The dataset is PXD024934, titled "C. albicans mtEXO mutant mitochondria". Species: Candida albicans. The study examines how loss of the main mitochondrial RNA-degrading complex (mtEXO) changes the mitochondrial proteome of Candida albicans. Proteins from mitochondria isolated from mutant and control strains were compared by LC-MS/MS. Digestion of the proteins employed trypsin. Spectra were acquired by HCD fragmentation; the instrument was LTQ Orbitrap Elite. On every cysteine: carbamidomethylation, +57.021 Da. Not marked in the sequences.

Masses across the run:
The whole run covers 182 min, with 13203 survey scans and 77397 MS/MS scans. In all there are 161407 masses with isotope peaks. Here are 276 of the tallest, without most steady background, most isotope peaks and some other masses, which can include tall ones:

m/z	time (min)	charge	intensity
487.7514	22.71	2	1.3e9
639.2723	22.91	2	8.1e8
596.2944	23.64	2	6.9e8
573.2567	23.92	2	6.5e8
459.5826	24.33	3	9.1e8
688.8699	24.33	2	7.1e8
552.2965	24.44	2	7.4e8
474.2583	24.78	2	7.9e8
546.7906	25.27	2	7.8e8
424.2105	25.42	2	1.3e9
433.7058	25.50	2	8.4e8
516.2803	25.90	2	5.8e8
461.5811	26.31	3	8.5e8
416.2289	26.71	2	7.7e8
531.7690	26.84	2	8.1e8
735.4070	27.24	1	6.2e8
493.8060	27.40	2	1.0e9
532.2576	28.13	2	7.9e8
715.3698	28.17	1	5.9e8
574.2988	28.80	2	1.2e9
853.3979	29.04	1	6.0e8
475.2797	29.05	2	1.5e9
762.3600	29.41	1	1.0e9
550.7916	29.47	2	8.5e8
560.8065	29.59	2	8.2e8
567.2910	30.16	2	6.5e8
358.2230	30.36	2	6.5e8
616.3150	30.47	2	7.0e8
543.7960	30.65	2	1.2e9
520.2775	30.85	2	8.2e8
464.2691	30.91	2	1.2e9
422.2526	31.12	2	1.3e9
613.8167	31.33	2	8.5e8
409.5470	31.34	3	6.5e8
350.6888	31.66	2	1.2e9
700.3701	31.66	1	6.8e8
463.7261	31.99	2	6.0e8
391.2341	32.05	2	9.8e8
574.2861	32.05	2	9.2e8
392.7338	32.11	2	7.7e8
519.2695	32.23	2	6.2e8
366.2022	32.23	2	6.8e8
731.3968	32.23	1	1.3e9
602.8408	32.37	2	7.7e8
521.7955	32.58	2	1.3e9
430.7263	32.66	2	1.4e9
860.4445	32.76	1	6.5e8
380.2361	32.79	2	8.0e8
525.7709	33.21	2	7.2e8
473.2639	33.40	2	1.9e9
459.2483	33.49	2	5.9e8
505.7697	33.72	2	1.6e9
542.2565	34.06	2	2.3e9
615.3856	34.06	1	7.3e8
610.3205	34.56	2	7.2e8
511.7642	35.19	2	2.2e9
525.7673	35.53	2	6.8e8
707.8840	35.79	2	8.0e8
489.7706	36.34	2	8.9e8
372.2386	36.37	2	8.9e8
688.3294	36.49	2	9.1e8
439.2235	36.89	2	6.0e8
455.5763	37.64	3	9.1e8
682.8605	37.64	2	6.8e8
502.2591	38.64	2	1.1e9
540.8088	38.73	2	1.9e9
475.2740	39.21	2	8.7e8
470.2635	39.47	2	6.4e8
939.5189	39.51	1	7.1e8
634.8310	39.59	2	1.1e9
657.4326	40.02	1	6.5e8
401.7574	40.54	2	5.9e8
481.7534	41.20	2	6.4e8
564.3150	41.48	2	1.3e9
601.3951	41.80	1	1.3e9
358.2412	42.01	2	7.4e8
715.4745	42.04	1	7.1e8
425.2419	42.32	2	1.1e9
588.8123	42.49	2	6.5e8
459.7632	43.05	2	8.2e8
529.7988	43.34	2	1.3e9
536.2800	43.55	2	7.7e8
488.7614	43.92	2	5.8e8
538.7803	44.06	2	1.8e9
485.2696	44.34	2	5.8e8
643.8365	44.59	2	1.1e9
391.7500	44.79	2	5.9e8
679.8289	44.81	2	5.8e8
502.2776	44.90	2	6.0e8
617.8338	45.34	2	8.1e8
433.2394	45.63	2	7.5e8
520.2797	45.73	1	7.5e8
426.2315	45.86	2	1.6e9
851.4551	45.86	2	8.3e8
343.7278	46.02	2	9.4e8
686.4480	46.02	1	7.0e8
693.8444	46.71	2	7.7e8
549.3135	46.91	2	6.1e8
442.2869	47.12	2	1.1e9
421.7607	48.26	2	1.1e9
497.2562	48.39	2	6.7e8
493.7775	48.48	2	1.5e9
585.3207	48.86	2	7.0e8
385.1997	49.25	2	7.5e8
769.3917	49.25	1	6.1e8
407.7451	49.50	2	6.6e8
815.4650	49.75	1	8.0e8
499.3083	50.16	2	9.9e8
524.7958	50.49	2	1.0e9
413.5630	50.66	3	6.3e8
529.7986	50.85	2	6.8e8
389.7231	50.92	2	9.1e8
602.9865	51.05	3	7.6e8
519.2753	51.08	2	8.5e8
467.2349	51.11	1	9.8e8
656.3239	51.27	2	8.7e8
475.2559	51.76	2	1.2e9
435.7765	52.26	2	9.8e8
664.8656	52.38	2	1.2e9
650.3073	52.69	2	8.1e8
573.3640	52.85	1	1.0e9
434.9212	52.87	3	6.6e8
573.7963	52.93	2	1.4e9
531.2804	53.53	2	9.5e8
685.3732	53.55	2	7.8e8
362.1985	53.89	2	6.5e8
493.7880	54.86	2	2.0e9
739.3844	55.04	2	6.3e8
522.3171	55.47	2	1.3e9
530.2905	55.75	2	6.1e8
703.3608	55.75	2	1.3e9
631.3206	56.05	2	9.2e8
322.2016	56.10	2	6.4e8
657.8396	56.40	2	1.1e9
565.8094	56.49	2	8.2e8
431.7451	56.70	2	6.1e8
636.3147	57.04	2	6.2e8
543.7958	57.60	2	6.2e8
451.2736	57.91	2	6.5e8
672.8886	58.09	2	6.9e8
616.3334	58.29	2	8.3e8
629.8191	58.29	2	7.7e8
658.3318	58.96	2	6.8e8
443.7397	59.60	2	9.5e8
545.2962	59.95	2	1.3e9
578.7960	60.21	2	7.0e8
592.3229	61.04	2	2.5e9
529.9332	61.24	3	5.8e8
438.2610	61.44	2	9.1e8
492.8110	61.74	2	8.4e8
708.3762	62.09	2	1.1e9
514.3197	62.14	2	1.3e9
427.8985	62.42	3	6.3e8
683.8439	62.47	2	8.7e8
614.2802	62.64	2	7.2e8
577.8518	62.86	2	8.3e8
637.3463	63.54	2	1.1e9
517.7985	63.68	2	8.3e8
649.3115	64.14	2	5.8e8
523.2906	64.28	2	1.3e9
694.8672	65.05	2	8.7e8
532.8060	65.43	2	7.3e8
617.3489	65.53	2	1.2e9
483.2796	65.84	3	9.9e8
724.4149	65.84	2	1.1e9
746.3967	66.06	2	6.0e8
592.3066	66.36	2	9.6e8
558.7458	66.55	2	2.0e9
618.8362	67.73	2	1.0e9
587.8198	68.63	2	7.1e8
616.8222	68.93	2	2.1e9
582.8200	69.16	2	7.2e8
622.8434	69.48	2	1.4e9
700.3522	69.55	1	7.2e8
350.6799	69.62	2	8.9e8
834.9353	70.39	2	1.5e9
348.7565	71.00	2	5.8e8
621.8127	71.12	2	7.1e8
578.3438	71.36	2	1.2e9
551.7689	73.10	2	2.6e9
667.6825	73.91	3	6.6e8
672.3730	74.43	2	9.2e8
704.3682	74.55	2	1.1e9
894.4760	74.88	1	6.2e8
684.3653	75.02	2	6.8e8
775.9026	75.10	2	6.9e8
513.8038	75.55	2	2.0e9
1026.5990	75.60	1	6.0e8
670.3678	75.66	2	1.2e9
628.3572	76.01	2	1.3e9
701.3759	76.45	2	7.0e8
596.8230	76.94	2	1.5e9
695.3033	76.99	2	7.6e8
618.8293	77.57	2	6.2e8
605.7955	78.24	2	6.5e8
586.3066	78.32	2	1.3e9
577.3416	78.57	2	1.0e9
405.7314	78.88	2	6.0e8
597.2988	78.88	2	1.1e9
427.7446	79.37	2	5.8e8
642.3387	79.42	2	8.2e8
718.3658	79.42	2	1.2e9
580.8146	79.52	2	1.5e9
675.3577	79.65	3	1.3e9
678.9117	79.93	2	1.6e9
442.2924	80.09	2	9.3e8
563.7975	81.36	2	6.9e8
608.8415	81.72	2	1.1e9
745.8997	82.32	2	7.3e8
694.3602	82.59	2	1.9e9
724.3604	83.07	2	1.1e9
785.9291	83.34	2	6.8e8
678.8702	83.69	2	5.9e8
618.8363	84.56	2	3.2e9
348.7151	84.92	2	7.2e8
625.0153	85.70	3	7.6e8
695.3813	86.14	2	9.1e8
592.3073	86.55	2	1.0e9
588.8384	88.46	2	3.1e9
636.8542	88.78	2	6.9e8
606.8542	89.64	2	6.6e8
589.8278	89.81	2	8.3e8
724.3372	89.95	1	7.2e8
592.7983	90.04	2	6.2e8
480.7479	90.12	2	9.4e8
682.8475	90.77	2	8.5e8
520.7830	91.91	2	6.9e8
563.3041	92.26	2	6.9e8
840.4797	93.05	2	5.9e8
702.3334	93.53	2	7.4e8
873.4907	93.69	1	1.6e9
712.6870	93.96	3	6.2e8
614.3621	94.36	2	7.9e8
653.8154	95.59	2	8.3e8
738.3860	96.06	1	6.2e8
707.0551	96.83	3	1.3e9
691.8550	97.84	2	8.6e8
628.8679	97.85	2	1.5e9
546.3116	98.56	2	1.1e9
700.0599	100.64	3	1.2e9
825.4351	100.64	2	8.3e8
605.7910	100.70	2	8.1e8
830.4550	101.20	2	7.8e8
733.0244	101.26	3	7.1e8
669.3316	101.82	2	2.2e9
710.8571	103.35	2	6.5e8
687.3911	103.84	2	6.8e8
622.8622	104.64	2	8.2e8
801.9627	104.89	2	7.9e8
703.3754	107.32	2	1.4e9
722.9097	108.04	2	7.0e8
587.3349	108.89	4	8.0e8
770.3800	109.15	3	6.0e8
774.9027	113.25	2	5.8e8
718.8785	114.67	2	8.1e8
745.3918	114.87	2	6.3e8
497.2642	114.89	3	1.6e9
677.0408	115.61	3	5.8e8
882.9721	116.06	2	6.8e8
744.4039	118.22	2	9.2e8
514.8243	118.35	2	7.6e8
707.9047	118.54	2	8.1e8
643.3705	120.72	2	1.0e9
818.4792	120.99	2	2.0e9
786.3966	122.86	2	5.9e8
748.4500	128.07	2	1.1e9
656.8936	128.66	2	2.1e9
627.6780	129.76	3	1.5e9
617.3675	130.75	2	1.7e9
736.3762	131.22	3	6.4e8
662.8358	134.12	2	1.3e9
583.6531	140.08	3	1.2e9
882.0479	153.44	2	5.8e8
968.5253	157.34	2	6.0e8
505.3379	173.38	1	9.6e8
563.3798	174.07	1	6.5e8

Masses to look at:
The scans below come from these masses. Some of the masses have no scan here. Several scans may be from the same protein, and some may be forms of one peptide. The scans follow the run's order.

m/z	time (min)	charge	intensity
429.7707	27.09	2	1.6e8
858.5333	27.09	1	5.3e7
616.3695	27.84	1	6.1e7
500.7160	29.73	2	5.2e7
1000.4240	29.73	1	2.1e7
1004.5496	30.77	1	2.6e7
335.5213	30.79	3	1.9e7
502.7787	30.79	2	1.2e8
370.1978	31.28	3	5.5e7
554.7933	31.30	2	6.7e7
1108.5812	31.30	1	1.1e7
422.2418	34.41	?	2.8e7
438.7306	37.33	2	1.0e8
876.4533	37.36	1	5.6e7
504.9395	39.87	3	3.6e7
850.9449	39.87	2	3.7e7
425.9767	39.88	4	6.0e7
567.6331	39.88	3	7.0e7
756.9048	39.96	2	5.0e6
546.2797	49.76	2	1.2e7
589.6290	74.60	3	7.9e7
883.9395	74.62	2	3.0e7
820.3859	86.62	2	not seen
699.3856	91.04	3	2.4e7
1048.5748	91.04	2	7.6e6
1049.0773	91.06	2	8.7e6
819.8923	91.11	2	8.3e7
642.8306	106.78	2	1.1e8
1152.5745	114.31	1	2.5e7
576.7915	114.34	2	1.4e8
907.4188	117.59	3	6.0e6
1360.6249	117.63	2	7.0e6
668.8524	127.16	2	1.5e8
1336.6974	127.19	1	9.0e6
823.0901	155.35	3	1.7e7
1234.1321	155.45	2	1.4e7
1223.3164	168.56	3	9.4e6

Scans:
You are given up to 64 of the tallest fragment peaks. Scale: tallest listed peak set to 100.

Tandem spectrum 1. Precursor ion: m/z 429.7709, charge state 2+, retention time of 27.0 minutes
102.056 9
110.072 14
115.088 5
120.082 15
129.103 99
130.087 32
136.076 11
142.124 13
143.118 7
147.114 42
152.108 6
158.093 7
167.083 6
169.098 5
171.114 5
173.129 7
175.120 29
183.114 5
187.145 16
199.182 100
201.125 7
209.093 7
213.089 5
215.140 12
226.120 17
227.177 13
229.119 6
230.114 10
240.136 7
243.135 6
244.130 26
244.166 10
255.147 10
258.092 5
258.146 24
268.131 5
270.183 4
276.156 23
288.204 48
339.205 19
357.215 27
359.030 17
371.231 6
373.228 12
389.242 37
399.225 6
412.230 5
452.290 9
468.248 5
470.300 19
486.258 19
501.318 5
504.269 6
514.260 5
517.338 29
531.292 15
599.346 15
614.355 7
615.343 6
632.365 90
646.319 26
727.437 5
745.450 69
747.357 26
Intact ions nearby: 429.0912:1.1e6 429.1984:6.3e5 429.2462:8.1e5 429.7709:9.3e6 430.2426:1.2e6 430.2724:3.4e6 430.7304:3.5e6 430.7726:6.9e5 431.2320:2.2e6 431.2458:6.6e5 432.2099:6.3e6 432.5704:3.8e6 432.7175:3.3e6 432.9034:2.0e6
Ranking: {"IIDKLEK": "confident, 99%"}
Fragment ions: 102.056 imm(E); 129.103 y1-H2O; 130.087 y1-NH3; 147.114 y1; 199.182 a2; 201.125 int(ID-CO); 215.140 int(LE-CO); 227.177 b2; 229.119 int(ID); 243.135 int(LE); 244.130 int(DK); 258.146 y2-H2O; 276.156 y2; 357.215 int(IDK); 371.231 y3-H2O; 373.228 y6 2+; 389.242 y3; 452.290 b4-H2O; 470.300 b4; 486.258 int(DKLE); 517.338 y4; 614.355 y5-H2O; 615.343 y5-NH3; 632.365 y5; 727.437 y6-H2O; 745.450 y6

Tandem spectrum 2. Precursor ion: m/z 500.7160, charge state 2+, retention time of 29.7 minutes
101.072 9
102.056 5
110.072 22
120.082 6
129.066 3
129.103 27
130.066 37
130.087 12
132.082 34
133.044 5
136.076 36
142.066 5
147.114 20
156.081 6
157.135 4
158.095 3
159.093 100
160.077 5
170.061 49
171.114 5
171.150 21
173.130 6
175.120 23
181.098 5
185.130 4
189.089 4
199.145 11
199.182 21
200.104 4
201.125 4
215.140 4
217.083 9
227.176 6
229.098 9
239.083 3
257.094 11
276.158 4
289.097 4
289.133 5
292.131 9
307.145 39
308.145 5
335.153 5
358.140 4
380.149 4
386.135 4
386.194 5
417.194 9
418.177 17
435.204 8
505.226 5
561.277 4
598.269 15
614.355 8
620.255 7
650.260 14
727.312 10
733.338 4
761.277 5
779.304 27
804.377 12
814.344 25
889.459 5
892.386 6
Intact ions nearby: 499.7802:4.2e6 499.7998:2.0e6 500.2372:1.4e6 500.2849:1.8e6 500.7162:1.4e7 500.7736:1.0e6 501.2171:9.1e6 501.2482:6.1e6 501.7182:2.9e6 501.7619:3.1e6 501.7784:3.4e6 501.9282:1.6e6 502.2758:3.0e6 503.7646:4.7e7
Ranking: {"WSEYQCK": "confident, 99%"}
Fragment ions: 101.072 imm(Q); 102.056 imm(E); 129.103 y1-H2O; 130.087 y1-NH3; 133.044 imm(C(cam)); 136.076 imm(Y); 147.114 y1; 159.093 imm(W); 289.133 y2-H2O; 307.145 y2; 380.149 int(SEY); 417.194 y3-H2O; 418.177 y3-NH3; 435.204 y3; 598.269 y4; 727.312 y5; 814.344 y6

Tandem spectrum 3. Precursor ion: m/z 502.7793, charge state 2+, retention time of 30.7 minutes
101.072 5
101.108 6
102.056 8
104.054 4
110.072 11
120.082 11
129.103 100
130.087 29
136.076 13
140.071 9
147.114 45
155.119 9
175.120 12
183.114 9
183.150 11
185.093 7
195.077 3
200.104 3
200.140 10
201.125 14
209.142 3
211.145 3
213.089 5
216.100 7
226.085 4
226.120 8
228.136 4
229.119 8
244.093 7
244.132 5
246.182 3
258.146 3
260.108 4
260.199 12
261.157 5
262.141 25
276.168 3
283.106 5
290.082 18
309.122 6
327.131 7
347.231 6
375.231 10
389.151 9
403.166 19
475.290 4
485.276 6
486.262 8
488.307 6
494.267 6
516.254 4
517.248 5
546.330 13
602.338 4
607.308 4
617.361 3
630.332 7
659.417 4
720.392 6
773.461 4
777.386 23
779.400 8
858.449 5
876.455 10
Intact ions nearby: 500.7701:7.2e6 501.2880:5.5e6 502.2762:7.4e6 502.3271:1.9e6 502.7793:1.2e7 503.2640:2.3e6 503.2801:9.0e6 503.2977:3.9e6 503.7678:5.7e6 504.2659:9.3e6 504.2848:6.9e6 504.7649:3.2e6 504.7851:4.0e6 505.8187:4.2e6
Ranking: {"KVCEILDK": "confident, 99%"}
Fragment ions: 101.108 a1; 102.056 imm(E); 129.103 y1-H2O; 130.087 y1-NH3; 147.114 y1; 211.145 b2-NH3; 244.132 y2-H2O; 262.141 y2; 375.231 y3; 389.151 int(VCE); 403.166 int(CEI); 488.307 y4; 494.267 precursor-NH3 2+; 516.254 int(CEIL); 517.248 b4; 602.338 a5; 617.361 y5; 630.332 b5; 777.386 y6; 858.449 b7; 876.455 y7

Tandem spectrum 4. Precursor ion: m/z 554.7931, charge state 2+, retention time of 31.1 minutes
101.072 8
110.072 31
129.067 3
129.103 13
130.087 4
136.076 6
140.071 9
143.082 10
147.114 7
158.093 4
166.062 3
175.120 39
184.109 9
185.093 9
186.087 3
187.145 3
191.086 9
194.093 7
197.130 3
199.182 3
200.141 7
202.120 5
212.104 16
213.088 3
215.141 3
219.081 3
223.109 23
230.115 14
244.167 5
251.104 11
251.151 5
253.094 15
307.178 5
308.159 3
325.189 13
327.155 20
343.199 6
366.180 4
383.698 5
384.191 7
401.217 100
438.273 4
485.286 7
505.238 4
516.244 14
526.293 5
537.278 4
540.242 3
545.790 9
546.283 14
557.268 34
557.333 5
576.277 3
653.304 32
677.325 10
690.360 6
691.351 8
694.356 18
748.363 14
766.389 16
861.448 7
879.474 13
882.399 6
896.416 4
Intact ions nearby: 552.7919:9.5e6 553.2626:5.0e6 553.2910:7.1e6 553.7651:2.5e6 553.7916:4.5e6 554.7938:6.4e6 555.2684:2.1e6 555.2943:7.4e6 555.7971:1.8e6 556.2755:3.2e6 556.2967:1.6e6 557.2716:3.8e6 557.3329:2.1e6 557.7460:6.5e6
Ranking: {"QTLIHDPER": "confident, 99%"}
Fragment ions: 101.072 a1; 110.072 imm(H); 158.093 y1-NH3; 175.120 y1; 187.145 int(TL-CO); 197.130 int(TL-H2O); 202.120 a2; 212.104 b2-H2O; 213.088 b2-NH3; 215.141 int(TL); 230.115 b2; 251.151 int(IH); 253.094 int(HD); 325.189 b3-H2O; 327.155 y5 2+; 343.199 b3; 366.180 int(IHD); 383.698 y6 2+; 384.191 y3-NH3; 401.217 y3; 438.273 b4-H2O; 516.244 y4; 545.790 precursor-H2O 2+; 546.283 precursor-NH3 2+; 653.304 y5; 690.360 b6-H2O; 691.351 b6-NH3; 766.389 y6; 879.474 y7

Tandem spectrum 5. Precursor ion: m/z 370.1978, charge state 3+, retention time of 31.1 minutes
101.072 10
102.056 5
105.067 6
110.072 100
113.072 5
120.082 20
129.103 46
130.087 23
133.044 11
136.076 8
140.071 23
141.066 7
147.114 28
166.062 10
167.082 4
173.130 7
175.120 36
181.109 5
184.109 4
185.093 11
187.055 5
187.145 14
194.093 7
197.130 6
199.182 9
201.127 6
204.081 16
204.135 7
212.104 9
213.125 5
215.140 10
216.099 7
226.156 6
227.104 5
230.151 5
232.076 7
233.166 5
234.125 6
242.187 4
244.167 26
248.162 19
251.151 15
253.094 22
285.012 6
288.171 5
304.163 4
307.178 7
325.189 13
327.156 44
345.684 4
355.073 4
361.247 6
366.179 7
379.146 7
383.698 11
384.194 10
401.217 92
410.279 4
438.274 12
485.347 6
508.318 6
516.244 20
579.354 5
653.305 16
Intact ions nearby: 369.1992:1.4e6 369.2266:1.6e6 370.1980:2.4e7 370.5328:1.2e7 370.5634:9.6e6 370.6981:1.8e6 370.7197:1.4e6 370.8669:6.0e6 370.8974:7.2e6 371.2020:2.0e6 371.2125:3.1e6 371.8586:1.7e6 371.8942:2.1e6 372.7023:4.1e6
Same neutral mass as scan 4, in a different charge state and at about the same time. Shared peaks include that scan's y1, y3, y4, y5, y5 2+ and y6 2+.
Ranking: {"QTLIHDPER": "confident, 99%"}
Fragment ions: 101.072 a1; 102.056 imm(E); 110.072 imm(H); 175.120 y1; 187.145 int(TL-CO); 197.130 int(TL-H2O); 212.104 b2-H2O; 215.140 int(TL); 227.104 int(PE); 251.151 int(IH); 253.094 int(HD); 288.171 b5-H2O 2+; 304.163 y2; 325.189 b3-H2O; 327.156 y5 2+; 345.684 b6-H2O 2+; 366.179 int(IHD); 383.698 y6 2+; 384.194 y3-NH3; 401.217 y3; 438.274 b4-H2O; 516.244 y4; 653.305 y5

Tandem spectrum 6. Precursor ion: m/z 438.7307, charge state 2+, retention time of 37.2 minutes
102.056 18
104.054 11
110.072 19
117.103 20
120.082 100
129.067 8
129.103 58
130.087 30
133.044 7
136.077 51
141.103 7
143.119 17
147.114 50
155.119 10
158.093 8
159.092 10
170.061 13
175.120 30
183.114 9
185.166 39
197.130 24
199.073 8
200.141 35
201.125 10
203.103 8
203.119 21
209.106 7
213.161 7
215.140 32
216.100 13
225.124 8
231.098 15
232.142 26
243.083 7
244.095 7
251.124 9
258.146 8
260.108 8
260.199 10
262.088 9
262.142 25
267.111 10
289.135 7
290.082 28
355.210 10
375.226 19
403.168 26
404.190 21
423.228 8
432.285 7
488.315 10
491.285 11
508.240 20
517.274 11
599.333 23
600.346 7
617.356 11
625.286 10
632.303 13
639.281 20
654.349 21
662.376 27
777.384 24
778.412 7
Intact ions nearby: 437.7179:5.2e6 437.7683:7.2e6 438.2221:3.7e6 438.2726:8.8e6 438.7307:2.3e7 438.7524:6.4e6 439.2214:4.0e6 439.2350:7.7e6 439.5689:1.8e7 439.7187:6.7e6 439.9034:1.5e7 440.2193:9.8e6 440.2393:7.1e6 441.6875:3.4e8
Relative to scan 3, the neutral mass is about 128.10 Da lighter. The peaks in common include scan 3's y1, y2, y3, y4, y5 and y6.
Ranking: {"VCEILDK": "confident, 98%"}
Fragment ions: 102.056 imm(E); 129.103 y1-H2O; 130.087 y1-NH3; 133.044 imm(C(cam)); 147.114 y1; 260.108 b2; 262.142 y2; 375.226 y3; 488.315 y4; 617.356 y5; 777.384 y6

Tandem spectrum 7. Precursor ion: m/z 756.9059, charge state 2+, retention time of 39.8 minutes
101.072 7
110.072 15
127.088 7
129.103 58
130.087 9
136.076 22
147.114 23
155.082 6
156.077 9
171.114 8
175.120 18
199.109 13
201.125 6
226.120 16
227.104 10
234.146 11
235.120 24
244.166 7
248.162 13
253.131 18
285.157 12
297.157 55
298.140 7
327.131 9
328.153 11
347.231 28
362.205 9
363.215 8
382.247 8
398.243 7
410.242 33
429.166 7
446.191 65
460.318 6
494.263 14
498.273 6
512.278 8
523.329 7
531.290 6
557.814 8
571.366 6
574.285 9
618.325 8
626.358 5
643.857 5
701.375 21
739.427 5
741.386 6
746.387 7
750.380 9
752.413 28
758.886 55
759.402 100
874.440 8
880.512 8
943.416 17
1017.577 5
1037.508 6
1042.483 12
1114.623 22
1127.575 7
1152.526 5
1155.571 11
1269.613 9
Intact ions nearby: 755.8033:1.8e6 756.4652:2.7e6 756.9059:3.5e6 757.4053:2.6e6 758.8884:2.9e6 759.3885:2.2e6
Ranking: {"PETAPHKPYVAFR": "probable, 90%"}
Fragment ions: 110.072 imm(H); 136.076 imm(Y); 175.120 y1; 199.109 a2; 227.104 b2; 328.153 b3; 557.814 y9 2+; 643.857 y11 2+; 752.413 y6; 880.512 y7; 1017.577 y8; 1114.623 y9

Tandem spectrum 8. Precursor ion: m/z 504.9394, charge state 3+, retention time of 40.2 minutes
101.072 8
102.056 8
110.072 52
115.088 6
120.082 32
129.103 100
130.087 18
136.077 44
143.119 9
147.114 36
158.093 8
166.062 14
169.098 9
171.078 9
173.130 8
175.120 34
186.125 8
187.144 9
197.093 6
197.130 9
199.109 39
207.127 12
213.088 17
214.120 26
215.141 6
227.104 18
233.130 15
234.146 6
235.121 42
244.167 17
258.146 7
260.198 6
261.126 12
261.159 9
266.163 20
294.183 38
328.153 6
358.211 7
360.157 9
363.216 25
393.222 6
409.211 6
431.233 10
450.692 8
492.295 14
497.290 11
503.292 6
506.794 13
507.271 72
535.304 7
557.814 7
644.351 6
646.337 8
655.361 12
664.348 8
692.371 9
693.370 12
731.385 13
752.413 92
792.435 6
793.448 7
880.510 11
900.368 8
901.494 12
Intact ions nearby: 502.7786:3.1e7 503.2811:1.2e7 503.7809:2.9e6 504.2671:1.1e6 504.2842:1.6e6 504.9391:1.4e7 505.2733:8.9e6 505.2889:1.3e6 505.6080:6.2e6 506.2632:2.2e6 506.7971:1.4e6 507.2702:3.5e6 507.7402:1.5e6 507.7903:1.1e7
Same neutral mass as scan 7, in a different charge state and at about the same time. Shared peaks include scan 7's b2, b3, y1, y6, y7 and y9 2+.
Ranking: {"PETAPHKPYVAFR": "confident, 99%"}
Fragment ions: 102.056 imm(E); 110.072 imm(H); 120.082 imm(F); 136.077 imm(Y); 158.093 y1-NH3; 175.120 y1; 199.109 a2; 227.104 b2; 328.153 b3; 363.216 int(PHK); 393.222 y3; 431.233 int(PYVA); 492.295 y4; 557.814 y9 2+; 655.361 y5; 752.413 y6; 880.510 y7

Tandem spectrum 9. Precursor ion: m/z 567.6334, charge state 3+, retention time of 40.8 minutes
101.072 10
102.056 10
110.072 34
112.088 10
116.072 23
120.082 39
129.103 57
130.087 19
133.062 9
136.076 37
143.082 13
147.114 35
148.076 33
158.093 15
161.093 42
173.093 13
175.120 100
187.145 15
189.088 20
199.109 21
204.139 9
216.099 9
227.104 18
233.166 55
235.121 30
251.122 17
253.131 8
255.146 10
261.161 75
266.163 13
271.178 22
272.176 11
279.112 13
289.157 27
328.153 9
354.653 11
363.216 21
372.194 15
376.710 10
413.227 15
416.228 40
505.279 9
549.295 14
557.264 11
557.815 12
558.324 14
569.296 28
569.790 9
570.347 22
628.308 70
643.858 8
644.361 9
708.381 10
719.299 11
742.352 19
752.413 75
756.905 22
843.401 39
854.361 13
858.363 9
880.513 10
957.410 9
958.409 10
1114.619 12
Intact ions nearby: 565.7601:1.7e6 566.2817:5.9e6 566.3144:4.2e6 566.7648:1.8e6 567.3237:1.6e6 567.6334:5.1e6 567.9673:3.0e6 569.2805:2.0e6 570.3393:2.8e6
Relative to scan 7, this peptide measures about 188.08 Da heavier. The peaks in common include scan 7's y1, y6, y7, y9, y9 2+ and y11 2+.
Ranking: {"TSPETAPHKPYVAFR": "confident, 99%"}
Fragment ions: 102.056 imm(E); 110.072 imm(H); 112.088 imm(R-NH3); 120.082 imm(F); 136.076 imm(Y); 158.093 y1-NH3; 161.093 a2; 175.120 y1; 189.088 b2; 328.153 int(PET); 363.216 int(PHK); 376.710 y6 2+; 557.815 y9 2+; 643.858 y11 2+; 644.361 y11 2+ M+1; 708.381 y12 2+; 752.413 y6; 756.905 y13 2+; 880.513 y7; 1114.619 y9

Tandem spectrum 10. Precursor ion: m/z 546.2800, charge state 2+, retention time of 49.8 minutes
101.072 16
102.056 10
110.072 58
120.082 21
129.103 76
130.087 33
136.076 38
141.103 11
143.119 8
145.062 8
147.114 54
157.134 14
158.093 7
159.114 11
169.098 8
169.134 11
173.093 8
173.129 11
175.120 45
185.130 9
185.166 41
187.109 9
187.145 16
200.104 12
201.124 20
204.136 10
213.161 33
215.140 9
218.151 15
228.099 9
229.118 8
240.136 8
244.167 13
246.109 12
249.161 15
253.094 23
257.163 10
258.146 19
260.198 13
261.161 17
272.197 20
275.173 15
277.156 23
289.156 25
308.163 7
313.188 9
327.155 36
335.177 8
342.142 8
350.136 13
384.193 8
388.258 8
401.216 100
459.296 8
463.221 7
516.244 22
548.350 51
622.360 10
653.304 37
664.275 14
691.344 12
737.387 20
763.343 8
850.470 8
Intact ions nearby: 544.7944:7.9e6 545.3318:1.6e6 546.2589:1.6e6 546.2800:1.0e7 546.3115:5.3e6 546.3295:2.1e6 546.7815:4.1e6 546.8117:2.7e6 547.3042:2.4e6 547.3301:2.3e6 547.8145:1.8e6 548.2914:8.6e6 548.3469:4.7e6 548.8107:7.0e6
Compared with scan 5, the neutral mass is about 17.03 Da lighter. The peaks in common include scan 5's y1, y3, y4, y5 and y5 2+.
Ranking: {"(-17.03)-QTLIHDPER": "confident, 99%"}
Fragment ions: 101.072 imm(Q); 102.056 imm(E); 110.072 imm(H); 158.093 y1-NH3; 175.120 y1; 308.163 b3-H2O; 327.155 y5 2+; 384.193 y3-NH3; 401.216 y3; 516.244 y4; 653.304 y5; 691.344 b6

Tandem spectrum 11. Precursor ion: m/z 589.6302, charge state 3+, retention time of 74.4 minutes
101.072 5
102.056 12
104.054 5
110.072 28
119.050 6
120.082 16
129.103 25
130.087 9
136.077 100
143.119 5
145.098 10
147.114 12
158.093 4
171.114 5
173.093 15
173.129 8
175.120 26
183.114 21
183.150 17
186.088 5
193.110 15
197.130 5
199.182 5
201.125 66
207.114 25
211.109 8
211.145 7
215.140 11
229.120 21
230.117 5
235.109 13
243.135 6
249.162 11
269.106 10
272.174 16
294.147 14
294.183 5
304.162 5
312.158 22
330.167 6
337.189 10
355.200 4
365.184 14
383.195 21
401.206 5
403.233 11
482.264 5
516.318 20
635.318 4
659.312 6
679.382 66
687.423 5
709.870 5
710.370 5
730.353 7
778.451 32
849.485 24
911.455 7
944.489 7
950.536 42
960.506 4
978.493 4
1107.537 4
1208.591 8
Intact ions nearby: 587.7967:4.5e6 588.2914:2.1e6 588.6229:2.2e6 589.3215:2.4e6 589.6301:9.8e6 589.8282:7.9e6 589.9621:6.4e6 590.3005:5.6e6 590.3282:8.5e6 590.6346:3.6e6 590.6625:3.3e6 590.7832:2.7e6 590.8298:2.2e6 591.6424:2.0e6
Ranking: {"YANPLTEETLNDMKK": "confident, 99%"}
Fragment ions: 102.056 imm(E); 104.054 imm(M); 129.103 y1-H2O; 130.087 y1-NH3; 136.077 imm(Y); 147.114 y1; 207.114 a2; 235.109 b2; 635.318 y5; 709.870 y12 2+; 710.370 y12 2+ M+1; 978.493 y8; 1107.537 y9; 1208.591 y10

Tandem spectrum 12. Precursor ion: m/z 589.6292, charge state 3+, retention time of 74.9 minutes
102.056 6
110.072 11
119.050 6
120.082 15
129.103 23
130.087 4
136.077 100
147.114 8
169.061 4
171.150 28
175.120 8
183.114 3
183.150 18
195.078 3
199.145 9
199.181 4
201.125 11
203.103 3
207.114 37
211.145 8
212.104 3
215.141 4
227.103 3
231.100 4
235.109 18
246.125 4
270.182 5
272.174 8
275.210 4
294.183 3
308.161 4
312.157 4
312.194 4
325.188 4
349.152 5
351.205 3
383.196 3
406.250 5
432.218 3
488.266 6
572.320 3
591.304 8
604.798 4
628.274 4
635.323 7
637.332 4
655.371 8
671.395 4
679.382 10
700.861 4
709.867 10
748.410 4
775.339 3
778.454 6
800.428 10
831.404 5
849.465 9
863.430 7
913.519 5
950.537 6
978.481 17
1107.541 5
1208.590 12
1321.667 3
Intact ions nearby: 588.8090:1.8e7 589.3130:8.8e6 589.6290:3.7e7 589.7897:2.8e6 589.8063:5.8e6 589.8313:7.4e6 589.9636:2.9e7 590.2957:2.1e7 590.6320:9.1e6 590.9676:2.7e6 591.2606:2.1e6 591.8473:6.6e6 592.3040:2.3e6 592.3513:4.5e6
Same precursor as scan 11. Recurring here: that scan's b2, y1, y5, y9, y10 and y12 2+.
Ranking: {"YANPLTEETLNDMKK": "confident, 99%"}
Fragment ions: 102.056 imm(E); 129.103 y1-H2O; 130.087 y1-NH3; 136.077 imm(Y); 147.114 y1; 183.150 int(PL-CO); 203.103 int(TE-CO); 207.114 a2; 211.145 int(PL); 212.104 int(NP); 215.141 int(LT); 231.100 int(TE); 235.109 b2; 275.210 y2; 294.183 int(PLT-H2O); 312.194 int(PLT); 325.188 int(NPL); 349.152 b3; 406.250 y3; 604.798 y10 2+; 635.323 y5; 700.861 y12-H2O 2+; 709.867 y12 2+; 748.410 y6; 1107.541 y9; 1208.590 y10; 1321.667 y11

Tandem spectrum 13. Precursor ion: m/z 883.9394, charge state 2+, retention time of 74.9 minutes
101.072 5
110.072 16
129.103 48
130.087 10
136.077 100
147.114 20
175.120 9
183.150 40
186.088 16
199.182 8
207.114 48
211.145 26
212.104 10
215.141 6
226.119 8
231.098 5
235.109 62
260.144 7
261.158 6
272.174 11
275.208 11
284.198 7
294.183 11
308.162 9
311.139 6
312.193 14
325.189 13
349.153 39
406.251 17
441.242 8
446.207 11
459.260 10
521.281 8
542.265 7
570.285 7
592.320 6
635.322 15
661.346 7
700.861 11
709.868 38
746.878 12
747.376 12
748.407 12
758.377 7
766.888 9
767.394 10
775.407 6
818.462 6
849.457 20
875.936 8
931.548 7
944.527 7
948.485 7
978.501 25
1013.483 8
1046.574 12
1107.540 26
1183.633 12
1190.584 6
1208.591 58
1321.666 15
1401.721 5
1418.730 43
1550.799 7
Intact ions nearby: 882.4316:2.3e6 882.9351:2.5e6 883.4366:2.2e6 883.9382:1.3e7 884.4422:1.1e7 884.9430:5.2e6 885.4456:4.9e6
The same neutral mass as scan 12, in a different charge state and at about the same time. Shared peaks include scan 12's y2, y3, y5, y6, y9, y10, y11 and y12 2+.
Ranking: {"YANPLTEETLNDMKK": "confident, 99%"}
Fragment ions: 129.103 y1-H2O; 130.087 y1-NH3; 136.077 imm(Y); 147.114 y1; 183.150 int(PL-CO); 186.088 int(AN); 207.114 a2; 211.145 int(PL); 212.104 int(NP); 215.141 int(LT); 231.098 int(TE); 235.109 b2; 260.144 int(MK); 275.208 y2; 294.183 int(PLT-H2O); 312.193 int(PLT); 325.189 int(NPL); 349.153 b3; 406.251 y3; 446.207 b4; 521.281 y4; 542.265 b5-NH3; 570.285 int(PLTEE); 635.322 y5; 661.346 y11 2+; 700.861 y12-H2O 2+; 709.868 y12 2+; 748.407 y6; 758.377 y13-NH3 2+; 766.888 y13 2+; 767.394 y13 2+ M+1; 849.457 y7; 978.501 y8; 1107.540 y9; 1190.584 y10-H2O; 1208.591 y10; 1321.666 y11; 1418.730 y12

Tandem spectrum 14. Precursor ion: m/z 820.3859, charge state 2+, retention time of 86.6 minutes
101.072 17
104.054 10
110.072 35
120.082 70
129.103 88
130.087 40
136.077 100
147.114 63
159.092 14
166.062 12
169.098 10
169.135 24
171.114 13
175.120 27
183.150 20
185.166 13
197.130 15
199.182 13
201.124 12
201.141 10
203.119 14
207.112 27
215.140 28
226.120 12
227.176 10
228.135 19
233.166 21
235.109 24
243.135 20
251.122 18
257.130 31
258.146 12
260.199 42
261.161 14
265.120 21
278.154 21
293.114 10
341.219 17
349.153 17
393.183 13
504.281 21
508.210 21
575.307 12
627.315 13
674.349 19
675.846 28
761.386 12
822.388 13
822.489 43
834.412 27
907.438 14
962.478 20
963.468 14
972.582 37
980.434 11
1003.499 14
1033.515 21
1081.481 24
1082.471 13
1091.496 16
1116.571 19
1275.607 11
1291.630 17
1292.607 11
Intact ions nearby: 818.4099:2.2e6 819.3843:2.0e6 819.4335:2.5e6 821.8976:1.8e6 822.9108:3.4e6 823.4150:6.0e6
Compared with scan 13, this peptide measures about 127.11 Da lighter. Shared peaks include scan 13's b2, b3 and y1. Moved by the same mass: scan 13's y5 to 508.210 (y4 here), y9 to 980.434 (y8 here), y10 to 1081.481 (y9 here), y12 to 1291.630 (y11 here).
Ranking: {"YANPLTEETLN(+0.98)DMK": "confident, 99%"}
Fragment ions: 104.054 imm(M); 129.103 y1-H2O; 130.087 y1-NH3; 136.077 imm(Y); 147.114 y1; 207.112 a2; 235.109 b2; 278.154 y2; 349.153 b3; 393.183 y3; 508.210 y4; 980.434 y8; 1081.481 y9; 1291.630 y11

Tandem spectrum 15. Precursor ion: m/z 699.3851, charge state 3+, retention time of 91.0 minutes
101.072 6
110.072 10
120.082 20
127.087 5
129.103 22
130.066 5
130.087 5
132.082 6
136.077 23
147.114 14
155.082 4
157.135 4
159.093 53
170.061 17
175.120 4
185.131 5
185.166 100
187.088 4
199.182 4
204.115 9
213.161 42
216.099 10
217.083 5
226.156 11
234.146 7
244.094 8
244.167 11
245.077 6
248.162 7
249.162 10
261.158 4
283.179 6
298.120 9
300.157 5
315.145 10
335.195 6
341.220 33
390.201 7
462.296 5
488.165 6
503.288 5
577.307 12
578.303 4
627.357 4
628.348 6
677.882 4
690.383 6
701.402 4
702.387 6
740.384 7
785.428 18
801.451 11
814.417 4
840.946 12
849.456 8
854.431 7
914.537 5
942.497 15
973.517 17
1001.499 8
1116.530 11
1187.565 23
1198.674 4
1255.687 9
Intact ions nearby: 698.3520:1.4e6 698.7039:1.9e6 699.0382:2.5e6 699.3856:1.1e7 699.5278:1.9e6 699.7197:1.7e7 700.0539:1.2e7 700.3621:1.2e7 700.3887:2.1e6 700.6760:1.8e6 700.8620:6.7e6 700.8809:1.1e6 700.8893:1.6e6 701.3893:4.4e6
Ranking: {"LVWQSQVGPKPWLGGQTSK": "confident, 99%"}
Fragment ions: 101.072 imm(Q); 127.087 int(GP-CO); 129.103 y1-H2O; 130.087 y1-NH3; 147.114 y1; 155.082 int(GP); 185.166 a2; 213.161 b2; 216.099 int(QS); 226.156 int(PK); 234.146 y2; 283.179 int(GPK); 315.145 int(WQ); 335.195 y3; 628.348 y12 2+; 677.882 y13 2+; 690.383 y7; 785.428 y15 2+; 840.946 y16-NH3 2+; 849.456 y16 2+; 942.497 y17 2+; 973.517 y9; 1198.674 y11; 1255.687 y12
Apparently also in the isolation window: VLADFNYDTITK (2+, m/z 700.36): 248.162 y2; 462.296 y4; 740.384 y6; 854.431 y7; 1001.499 y8; 1116.530 y9; 1187.565 y10

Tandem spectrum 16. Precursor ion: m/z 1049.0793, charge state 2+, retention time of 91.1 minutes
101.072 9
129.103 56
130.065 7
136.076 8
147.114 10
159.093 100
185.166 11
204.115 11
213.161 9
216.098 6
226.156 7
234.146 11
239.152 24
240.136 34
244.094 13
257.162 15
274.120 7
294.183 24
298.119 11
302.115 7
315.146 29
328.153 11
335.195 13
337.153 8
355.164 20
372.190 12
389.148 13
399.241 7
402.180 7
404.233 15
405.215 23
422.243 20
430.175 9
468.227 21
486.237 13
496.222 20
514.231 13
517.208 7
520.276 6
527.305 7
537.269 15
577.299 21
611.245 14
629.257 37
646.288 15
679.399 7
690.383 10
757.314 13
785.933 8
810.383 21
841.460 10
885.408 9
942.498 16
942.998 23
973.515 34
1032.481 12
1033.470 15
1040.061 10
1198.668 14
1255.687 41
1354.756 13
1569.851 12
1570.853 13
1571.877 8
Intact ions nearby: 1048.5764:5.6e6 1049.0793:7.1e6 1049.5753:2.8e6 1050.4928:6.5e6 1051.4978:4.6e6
Ranking: {"LVWQSQVGPKPWLGGQTSK via the M+1 peak": "confident, 99%"}
Fragment ions: 101.072 imm(Q); 129.103 y1-H2O; 147.114 y1; 159.093 imm(W); 185.166 a2; 213.161 b2; 234.146 y2; 335.195 y3; 372.190 int(SQVG); 399.241 b3; 402.180 int(WQS); 520.276 y5; 527.305 b4; 577.299 y6; 679.399 int(PKPWLG); 690.383 y7; 841.460 b7; 942.498 y17 2+; 942.998 y17 2+ M+1; 973.515 y9; 1040.061 precursor-NH3 2+; 1198.668 y11; 1255.687 y12; 1354.756 y13; 1569.851 y15; 1570.853 y15 M+1

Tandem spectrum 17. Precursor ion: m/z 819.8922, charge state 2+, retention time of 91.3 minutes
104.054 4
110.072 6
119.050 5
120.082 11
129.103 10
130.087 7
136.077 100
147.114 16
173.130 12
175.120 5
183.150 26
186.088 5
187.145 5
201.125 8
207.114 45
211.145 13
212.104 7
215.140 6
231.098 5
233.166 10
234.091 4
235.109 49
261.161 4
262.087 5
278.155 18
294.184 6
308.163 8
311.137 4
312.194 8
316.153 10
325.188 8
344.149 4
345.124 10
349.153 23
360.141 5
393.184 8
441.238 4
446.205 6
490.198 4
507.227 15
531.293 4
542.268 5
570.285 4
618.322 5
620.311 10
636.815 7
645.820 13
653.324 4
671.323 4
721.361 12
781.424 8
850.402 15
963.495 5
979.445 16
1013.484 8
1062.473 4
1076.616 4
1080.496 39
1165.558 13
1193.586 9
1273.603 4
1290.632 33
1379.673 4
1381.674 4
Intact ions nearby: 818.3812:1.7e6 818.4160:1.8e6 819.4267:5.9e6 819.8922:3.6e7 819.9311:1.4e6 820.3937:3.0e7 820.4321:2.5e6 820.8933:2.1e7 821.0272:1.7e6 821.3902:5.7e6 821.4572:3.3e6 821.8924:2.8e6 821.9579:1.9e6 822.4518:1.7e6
Compared with scan 14, this peptide measures about 0.99 Da lighter. Recurring here: scan 14's b2, b3, y1, y2 and y3. Shifted by that mass: that scan's y4 to 507.227, y8 to 979.445, y9 to 1080.496, y11 to 1290.632.
Ranking: {"YANPLTEETLNDMK": "confident, 99%"}
Fragment ions: 104.054 imm(M); 129.103 y1-H2O; 130.087 y1-NH3; 136.077 imm(Y); 147.114 y1; 183.150 int(PL-CO); 186.088 int(AN); 187.145 int(LT-CO); 207.114 a2; 211.145 int(PL); 212.104 int(NP); 215.140 int(LT); 231.098 int(TE); 235.109 b2; 278.155 y2; 294.184 int(PLT-H2O); 312.194 int(PLT); 325.188 int(NPL); 349.153 b3; 360.141 int(TEE); 393.184 y3; 441.238 int(PLTE); 446.205 b4; 490.198 y4-NH3; 507.227 y4; 542.268 b5-NH3; 620.311 y5; 636.815 y11-H2O 2+; 645.820 y11 2+; 721.361 y6; 850.402 y7; 979.445 y8; 1080.496 y9; 1193.586 y10; 1273.603 y11-NH3; 1290.632 y11
Apparently also in the isolation window: CTTISDTMISAAVDR (2+, m/z 820.89): 175.120 y1; 262.087 b2; 531.293 y5; 618.322 y6; 963.495 y9; 1165.558 y11

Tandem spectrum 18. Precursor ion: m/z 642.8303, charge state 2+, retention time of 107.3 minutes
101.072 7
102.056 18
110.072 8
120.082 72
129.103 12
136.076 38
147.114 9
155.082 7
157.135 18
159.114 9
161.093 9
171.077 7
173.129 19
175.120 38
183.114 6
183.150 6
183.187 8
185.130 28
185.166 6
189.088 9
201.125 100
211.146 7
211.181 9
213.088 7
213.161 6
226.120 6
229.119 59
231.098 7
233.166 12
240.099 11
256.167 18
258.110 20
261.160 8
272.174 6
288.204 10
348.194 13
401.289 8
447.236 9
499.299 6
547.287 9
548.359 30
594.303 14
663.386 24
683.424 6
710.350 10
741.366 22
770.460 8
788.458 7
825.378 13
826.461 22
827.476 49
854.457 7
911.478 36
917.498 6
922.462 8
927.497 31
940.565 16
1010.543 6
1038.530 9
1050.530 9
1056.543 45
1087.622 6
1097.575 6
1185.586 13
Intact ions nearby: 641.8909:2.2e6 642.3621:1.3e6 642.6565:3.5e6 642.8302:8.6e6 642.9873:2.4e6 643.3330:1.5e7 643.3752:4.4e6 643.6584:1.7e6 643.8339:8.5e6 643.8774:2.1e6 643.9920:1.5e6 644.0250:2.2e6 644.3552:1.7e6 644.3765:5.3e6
Ranking: {"VEETYDFLLR": "confident, 99%"}
Fragment ions: 102.056 imm(E); 120.082 imm(F); 136.076 imm(Y); 175.120 y1; 201.125 a2; 213.088 int(ET-H2O); 229.119 b2; 231.098 int(ET); 233.166 int(FL-CO); 261.160 int(FL); 288.204 y2; 401.289 y3; 548.359 y4; 663.386 y5; 927.497 y7; 1038.530 y8-H2O; 1056.543 y8; 1185.586 y9
Apparently also in the isolation window: TSSVGLFFGAGSR (2+, m/z 643.33): 189.088 b2; 447.236 y5; 594.303 y6; 854.457 y8; 911.478 y9; 1010.543 y10; 1097.575 y11

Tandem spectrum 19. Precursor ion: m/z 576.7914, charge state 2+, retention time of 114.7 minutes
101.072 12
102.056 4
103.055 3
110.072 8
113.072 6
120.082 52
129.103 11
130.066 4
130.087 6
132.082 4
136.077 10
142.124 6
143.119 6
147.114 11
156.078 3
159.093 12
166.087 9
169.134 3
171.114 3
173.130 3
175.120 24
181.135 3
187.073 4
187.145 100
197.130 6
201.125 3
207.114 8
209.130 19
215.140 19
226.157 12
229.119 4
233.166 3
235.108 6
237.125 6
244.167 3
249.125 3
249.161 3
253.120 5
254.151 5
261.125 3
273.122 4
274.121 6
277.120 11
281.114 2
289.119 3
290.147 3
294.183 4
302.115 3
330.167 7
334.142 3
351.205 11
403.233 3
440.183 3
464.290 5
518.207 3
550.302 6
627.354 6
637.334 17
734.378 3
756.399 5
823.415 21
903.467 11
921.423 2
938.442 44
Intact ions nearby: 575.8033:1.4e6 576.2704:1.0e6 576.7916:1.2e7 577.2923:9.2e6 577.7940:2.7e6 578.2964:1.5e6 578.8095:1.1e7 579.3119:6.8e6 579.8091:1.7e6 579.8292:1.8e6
Ranking: {"TIDWSFIDR": "confident, 99%"}
Fragment ions: 120.082 imm(F); 159.093 imm(W); 175.120 y1; 187.145 a2; 197.130 b2-H2O; 201.125 int(ID-CO); 207.114 int(SF-CO); 215.140 b2; 229.119 int(ID); 235.108 int(SF); 273.122 y2-NH3; 274.121 int(WS); 290.147 y2; 302.115 int(DW); 330.167 b3; 403.233 y3; 550.302 y4; 637.334 y5; 823.415 y6; 921.423 y7-NH3; 938.442 y7

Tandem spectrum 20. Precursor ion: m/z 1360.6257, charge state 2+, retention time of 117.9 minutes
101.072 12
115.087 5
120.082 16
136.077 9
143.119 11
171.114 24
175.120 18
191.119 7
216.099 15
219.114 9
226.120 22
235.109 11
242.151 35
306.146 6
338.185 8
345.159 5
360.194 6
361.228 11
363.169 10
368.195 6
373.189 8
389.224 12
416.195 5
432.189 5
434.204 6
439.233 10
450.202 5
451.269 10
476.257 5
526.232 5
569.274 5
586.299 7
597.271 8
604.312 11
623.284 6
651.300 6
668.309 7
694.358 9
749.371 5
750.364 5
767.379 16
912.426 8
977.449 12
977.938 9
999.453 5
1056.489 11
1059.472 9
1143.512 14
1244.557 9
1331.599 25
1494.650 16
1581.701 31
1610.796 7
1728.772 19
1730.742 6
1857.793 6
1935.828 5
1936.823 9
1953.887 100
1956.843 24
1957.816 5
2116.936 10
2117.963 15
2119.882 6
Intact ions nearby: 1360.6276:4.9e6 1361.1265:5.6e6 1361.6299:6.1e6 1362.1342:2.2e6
Ranking: {"AVAFSQYPQFSYSTSGSSMNELYR": "confident, 99%"}
Fragment ions: 101.072 imm(Q); 120.082 imm(F); 136.077 imm(Y); 143.119 a2; 171.114 b2; 175.120 y1; 191.119 int(AF-CO); 216.099 int(SQ); 219.114 int(AF); 226.120 int(PQ); 235.109 int(FS); 242.151 b3; 306.146 int(AFS); 338.185 y2; 345.159 int(FSQ-H2O); 361.228 a4; 363.169 int(FSQ); 373.189 int(PQF); 389.224 b4; 434.204 int(AFSQ); 451.269 y3; 476.257 b5; 526.232 int(FSQY); 586.299 b6-H2O; 604.312 b6; 623.284 int(PQFSY); 694.358 y5; 749.371 b7-H2O; 750.364 b7-NH3; 767.379 b7; 912.426 y7; 977.449 y17 2+; 999.453 y8; 1056.489 y9; 1143.512 y10; 1244.557 y11; 1331.599 y12; 1494.650 y13; 1581.701 y14; 1728.772 y15; 1936.823 y17-NH3; 1953.887 y17; 2116.936 y18

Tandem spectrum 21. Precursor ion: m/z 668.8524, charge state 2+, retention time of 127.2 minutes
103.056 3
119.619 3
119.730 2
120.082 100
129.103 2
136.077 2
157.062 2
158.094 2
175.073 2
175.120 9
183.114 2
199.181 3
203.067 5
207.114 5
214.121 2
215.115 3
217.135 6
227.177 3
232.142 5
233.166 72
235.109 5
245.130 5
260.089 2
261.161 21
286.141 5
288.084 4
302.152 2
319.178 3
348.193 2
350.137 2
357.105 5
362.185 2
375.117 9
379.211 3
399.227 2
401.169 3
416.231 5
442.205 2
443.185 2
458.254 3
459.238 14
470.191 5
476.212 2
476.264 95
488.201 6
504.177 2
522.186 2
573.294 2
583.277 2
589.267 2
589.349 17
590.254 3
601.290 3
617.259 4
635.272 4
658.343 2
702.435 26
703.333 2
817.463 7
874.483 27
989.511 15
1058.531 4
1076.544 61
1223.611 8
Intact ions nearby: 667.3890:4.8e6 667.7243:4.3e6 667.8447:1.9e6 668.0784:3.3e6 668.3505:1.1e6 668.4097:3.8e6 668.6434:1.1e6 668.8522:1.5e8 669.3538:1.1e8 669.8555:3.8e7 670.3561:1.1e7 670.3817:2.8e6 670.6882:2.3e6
Ranking: {"LFSDGDLIPFGR": "confident, 99%"}
Fragment ions: 120.082 imm(F); 158.094 y1-NH3; 175.073 int(SD-CO); 175.120 y1; 199.181 int(LI-CO); 203.067 int(SD); 207.114 int(FS-CO); 215.115 y2-NH3; 217.135 int(PF-CO); 227.177 int(LI); 232.142 y2; 233.166 a2; 235.109 int(FS); 245.130 int(PF); 260.089 int(SDG); 261.161 b2; 286.141 int(GDL); 288.084 int(DGD); 302.152 int(PFG); 348.193 b3; 350.137 int(FSD); 362.185 y3-NH3; 375.117 int(SDGD); 379.211 y3; 399.227 int(GDLI); 401.169 int(DGDL); 458.254 y4-H2O; 459.238 y4-NH3; 476.264 y4; 589.349 y5; 617.259 b6-H2O; 635.272 b6; 702.435 y6; 817.463 y7; 874.483 y8; 989.511 y9; 1058.531 y10-H2O; 1076.544 y10; 1223.611 y11

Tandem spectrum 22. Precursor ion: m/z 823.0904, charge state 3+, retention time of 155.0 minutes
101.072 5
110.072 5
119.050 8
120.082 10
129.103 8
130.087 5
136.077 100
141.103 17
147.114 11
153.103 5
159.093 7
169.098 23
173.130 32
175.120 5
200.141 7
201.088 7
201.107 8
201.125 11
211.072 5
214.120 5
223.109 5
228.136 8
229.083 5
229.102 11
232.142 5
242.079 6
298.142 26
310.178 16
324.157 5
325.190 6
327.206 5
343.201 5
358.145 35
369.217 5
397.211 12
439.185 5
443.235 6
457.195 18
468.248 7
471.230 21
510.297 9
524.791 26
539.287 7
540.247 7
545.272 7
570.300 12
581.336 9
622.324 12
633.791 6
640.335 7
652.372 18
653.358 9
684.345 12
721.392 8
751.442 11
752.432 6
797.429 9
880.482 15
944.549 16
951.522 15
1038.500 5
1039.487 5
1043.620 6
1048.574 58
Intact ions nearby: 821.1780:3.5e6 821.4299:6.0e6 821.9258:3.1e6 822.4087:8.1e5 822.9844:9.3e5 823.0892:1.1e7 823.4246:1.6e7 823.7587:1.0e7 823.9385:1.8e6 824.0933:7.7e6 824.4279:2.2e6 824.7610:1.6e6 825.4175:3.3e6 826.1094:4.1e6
Ranking: {"SLPMEIVNLGDSYPAEVAATVYK": "probable, 90%"}
Fragment ions: 129.103 y1-H2O; 130.087 y1-NH3; 136.077 imm(Y); 141.103 int(PA-CO); 147.114 y1; 169.098 int(PA); 173.130 a2; 200.141 int(NL-CO); 201.088 int(AE); 201.107 int(PM-CO); 201.125 b2; 214.120 int(VN); 228.136 int(NL); 229.102 int(PM); 298.142 int(PAE); 310.178 y2; 327.206 int(IVN); 343.201 int(VAAT); 358.145 int(PME); 397.211 int(PAEV); 468.248 int(PAEVA); 471.230 int(LPME); 510.297 y4; 524.791 y10 2+; 539.287 int(PAEVAA); 570.300 int(PMEIV); 581.336 y5; 652.372 y6; 684.345 int(PMEIVN); 751.442 y7; 880.482 y8; 951.522 y9; 1048.574 y10

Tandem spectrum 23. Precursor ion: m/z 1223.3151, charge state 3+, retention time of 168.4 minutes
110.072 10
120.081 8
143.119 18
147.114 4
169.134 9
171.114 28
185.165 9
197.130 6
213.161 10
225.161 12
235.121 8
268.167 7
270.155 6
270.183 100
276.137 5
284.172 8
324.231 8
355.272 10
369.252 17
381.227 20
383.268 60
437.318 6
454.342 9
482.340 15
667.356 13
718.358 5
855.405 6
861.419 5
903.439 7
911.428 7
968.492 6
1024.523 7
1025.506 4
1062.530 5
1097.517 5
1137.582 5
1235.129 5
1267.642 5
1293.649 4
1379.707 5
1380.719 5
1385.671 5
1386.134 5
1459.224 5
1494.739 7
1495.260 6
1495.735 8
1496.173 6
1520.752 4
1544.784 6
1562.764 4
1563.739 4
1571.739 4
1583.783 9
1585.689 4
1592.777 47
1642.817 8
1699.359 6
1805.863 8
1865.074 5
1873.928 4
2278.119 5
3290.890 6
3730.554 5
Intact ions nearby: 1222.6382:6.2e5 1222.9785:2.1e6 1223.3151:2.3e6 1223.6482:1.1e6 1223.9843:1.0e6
Ranking: {"GIVLVPVAFTSDHIETLHELDIEILEDATNPHK via the M+2 peak": "confident, 99%"}
Fragment ions: 110.072 imm(H); 120.081 imm(F); 143.119 a2; 147.114 y1; 169.134 int(VP-CO); 171.114 b2; 185.165 int(IV-CO); 197.130 int(VP); 213.161 int(IV); 235.121 int(PH); 268.167 int(PVA); 270.183 b3; 284.172 y2; 355.272 a4; 381.227 y3; 383.268 b4; 454.342 a5; 482.340 b5; 667.356 y6; 911.428 y8; 1024.523 y9; 1137.582 y10; 1379.707 y12; 1380.719 y12 M+1; 1385.671 y24 2+; 1459.224 y25 2+; 1494.739 y13; 1495.735 y13 M+1; 1583.783 y28-H2O 2+; 1592.777 y28 2+; 1873.928 y16

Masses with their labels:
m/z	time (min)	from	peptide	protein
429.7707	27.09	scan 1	IIDKLEK	HEM15
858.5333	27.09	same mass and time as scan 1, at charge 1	IIDKLEK	HEM15
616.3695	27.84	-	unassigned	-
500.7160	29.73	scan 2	WSEYQCK	HEM15
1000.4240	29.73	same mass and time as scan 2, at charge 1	WSEYQCK	HEM15
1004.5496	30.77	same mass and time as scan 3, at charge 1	KVCEILDK	HEM15
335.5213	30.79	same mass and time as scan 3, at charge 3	KVCEILDK	HEM15
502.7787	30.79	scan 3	KVCEILDK	HEM15
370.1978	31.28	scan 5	QTLIHDPER	HEM15
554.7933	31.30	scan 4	QTLIHDPER	HEM15
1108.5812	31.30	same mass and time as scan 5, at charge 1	QTLIHDPER	HEM15
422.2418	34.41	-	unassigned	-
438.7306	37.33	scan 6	VCEILDK	HEM15
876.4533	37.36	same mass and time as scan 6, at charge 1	VCEILDK	HEM15
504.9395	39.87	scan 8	PETAPHKPYVAFR	HEM15
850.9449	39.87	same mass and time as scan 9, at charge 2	TSPETAPHKPYVAFR	HEM15
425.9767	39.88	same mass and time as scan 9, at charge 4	TSPETAPHKPYVAFR	HEM15
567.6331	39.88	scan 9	TSPETAPHKPYVAFR	HEM15
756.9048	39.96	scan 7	PETAPHKPYVAFR	HEM15
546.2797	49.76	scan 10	(-17.03)-QTLIHDPER	HEM15
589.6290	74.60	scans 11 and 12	YANPLTEETLNDMKK	HEM15
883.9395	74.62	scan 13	YANPLTEETLNDMKK	HEM15
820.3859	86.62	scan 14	YANPLTEETLN(+0.98)DMK	HEM15
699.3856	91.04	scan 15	LVWQSQVGPKPWLGGQTSK	HEM15
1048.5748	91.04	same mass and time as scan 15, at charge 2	LVWQSQVGPKPWLGGQTSK	HEM15
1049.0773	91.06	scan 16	LVWQSQVGPKPWLGGQTSK via the M+1 peak	HEM15
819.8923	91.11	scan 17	YANPLTEETLNDMK	HEM15
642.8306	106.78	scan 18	VEETYDFLLR	HEM15
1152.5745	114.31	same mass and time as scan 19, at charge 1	TIDWSFIDR	HEM15
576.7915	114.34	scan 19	TIDWSFIDR	HEM15
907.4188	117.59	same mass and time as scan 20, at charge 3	AVAFSQYPQFSYSTSGSSMNELYR	HEM15
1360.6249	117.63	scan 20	AVAFSQYPQFSYSTSGSSMNELYR	HEM15
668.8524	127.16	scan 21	LFSDGDLIPFGR	HEM15
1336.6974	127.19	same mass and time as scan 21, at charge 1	LFSDGDLIPFGR	HEM15
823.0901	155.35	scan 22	SLPMEIVNLGDSYPAEVAATVYK	HEM15
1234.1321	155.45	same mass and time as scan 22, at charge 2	SLPMEIVNLGDSYPAEVAATVYK	HEM15
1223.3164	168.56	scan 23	GIVLVPVAFTSDHIETLHELDIEILEDATNPHK via the M+2 peak	HEM15

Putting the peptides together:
- Scans 1, 2, 3, 4, 5, 6, 7, 8, 9, 10, 11, 12, 13, 14, 15, 16, 17, 18, 19, 20, 21, 22 and 23: 16 peptides of Ferrochelatase (HEM15, Q59U72). These scans cover residues 43-64, 97-141, 147-188, 226-248, 261-286 and 292-324 of its 386 residues.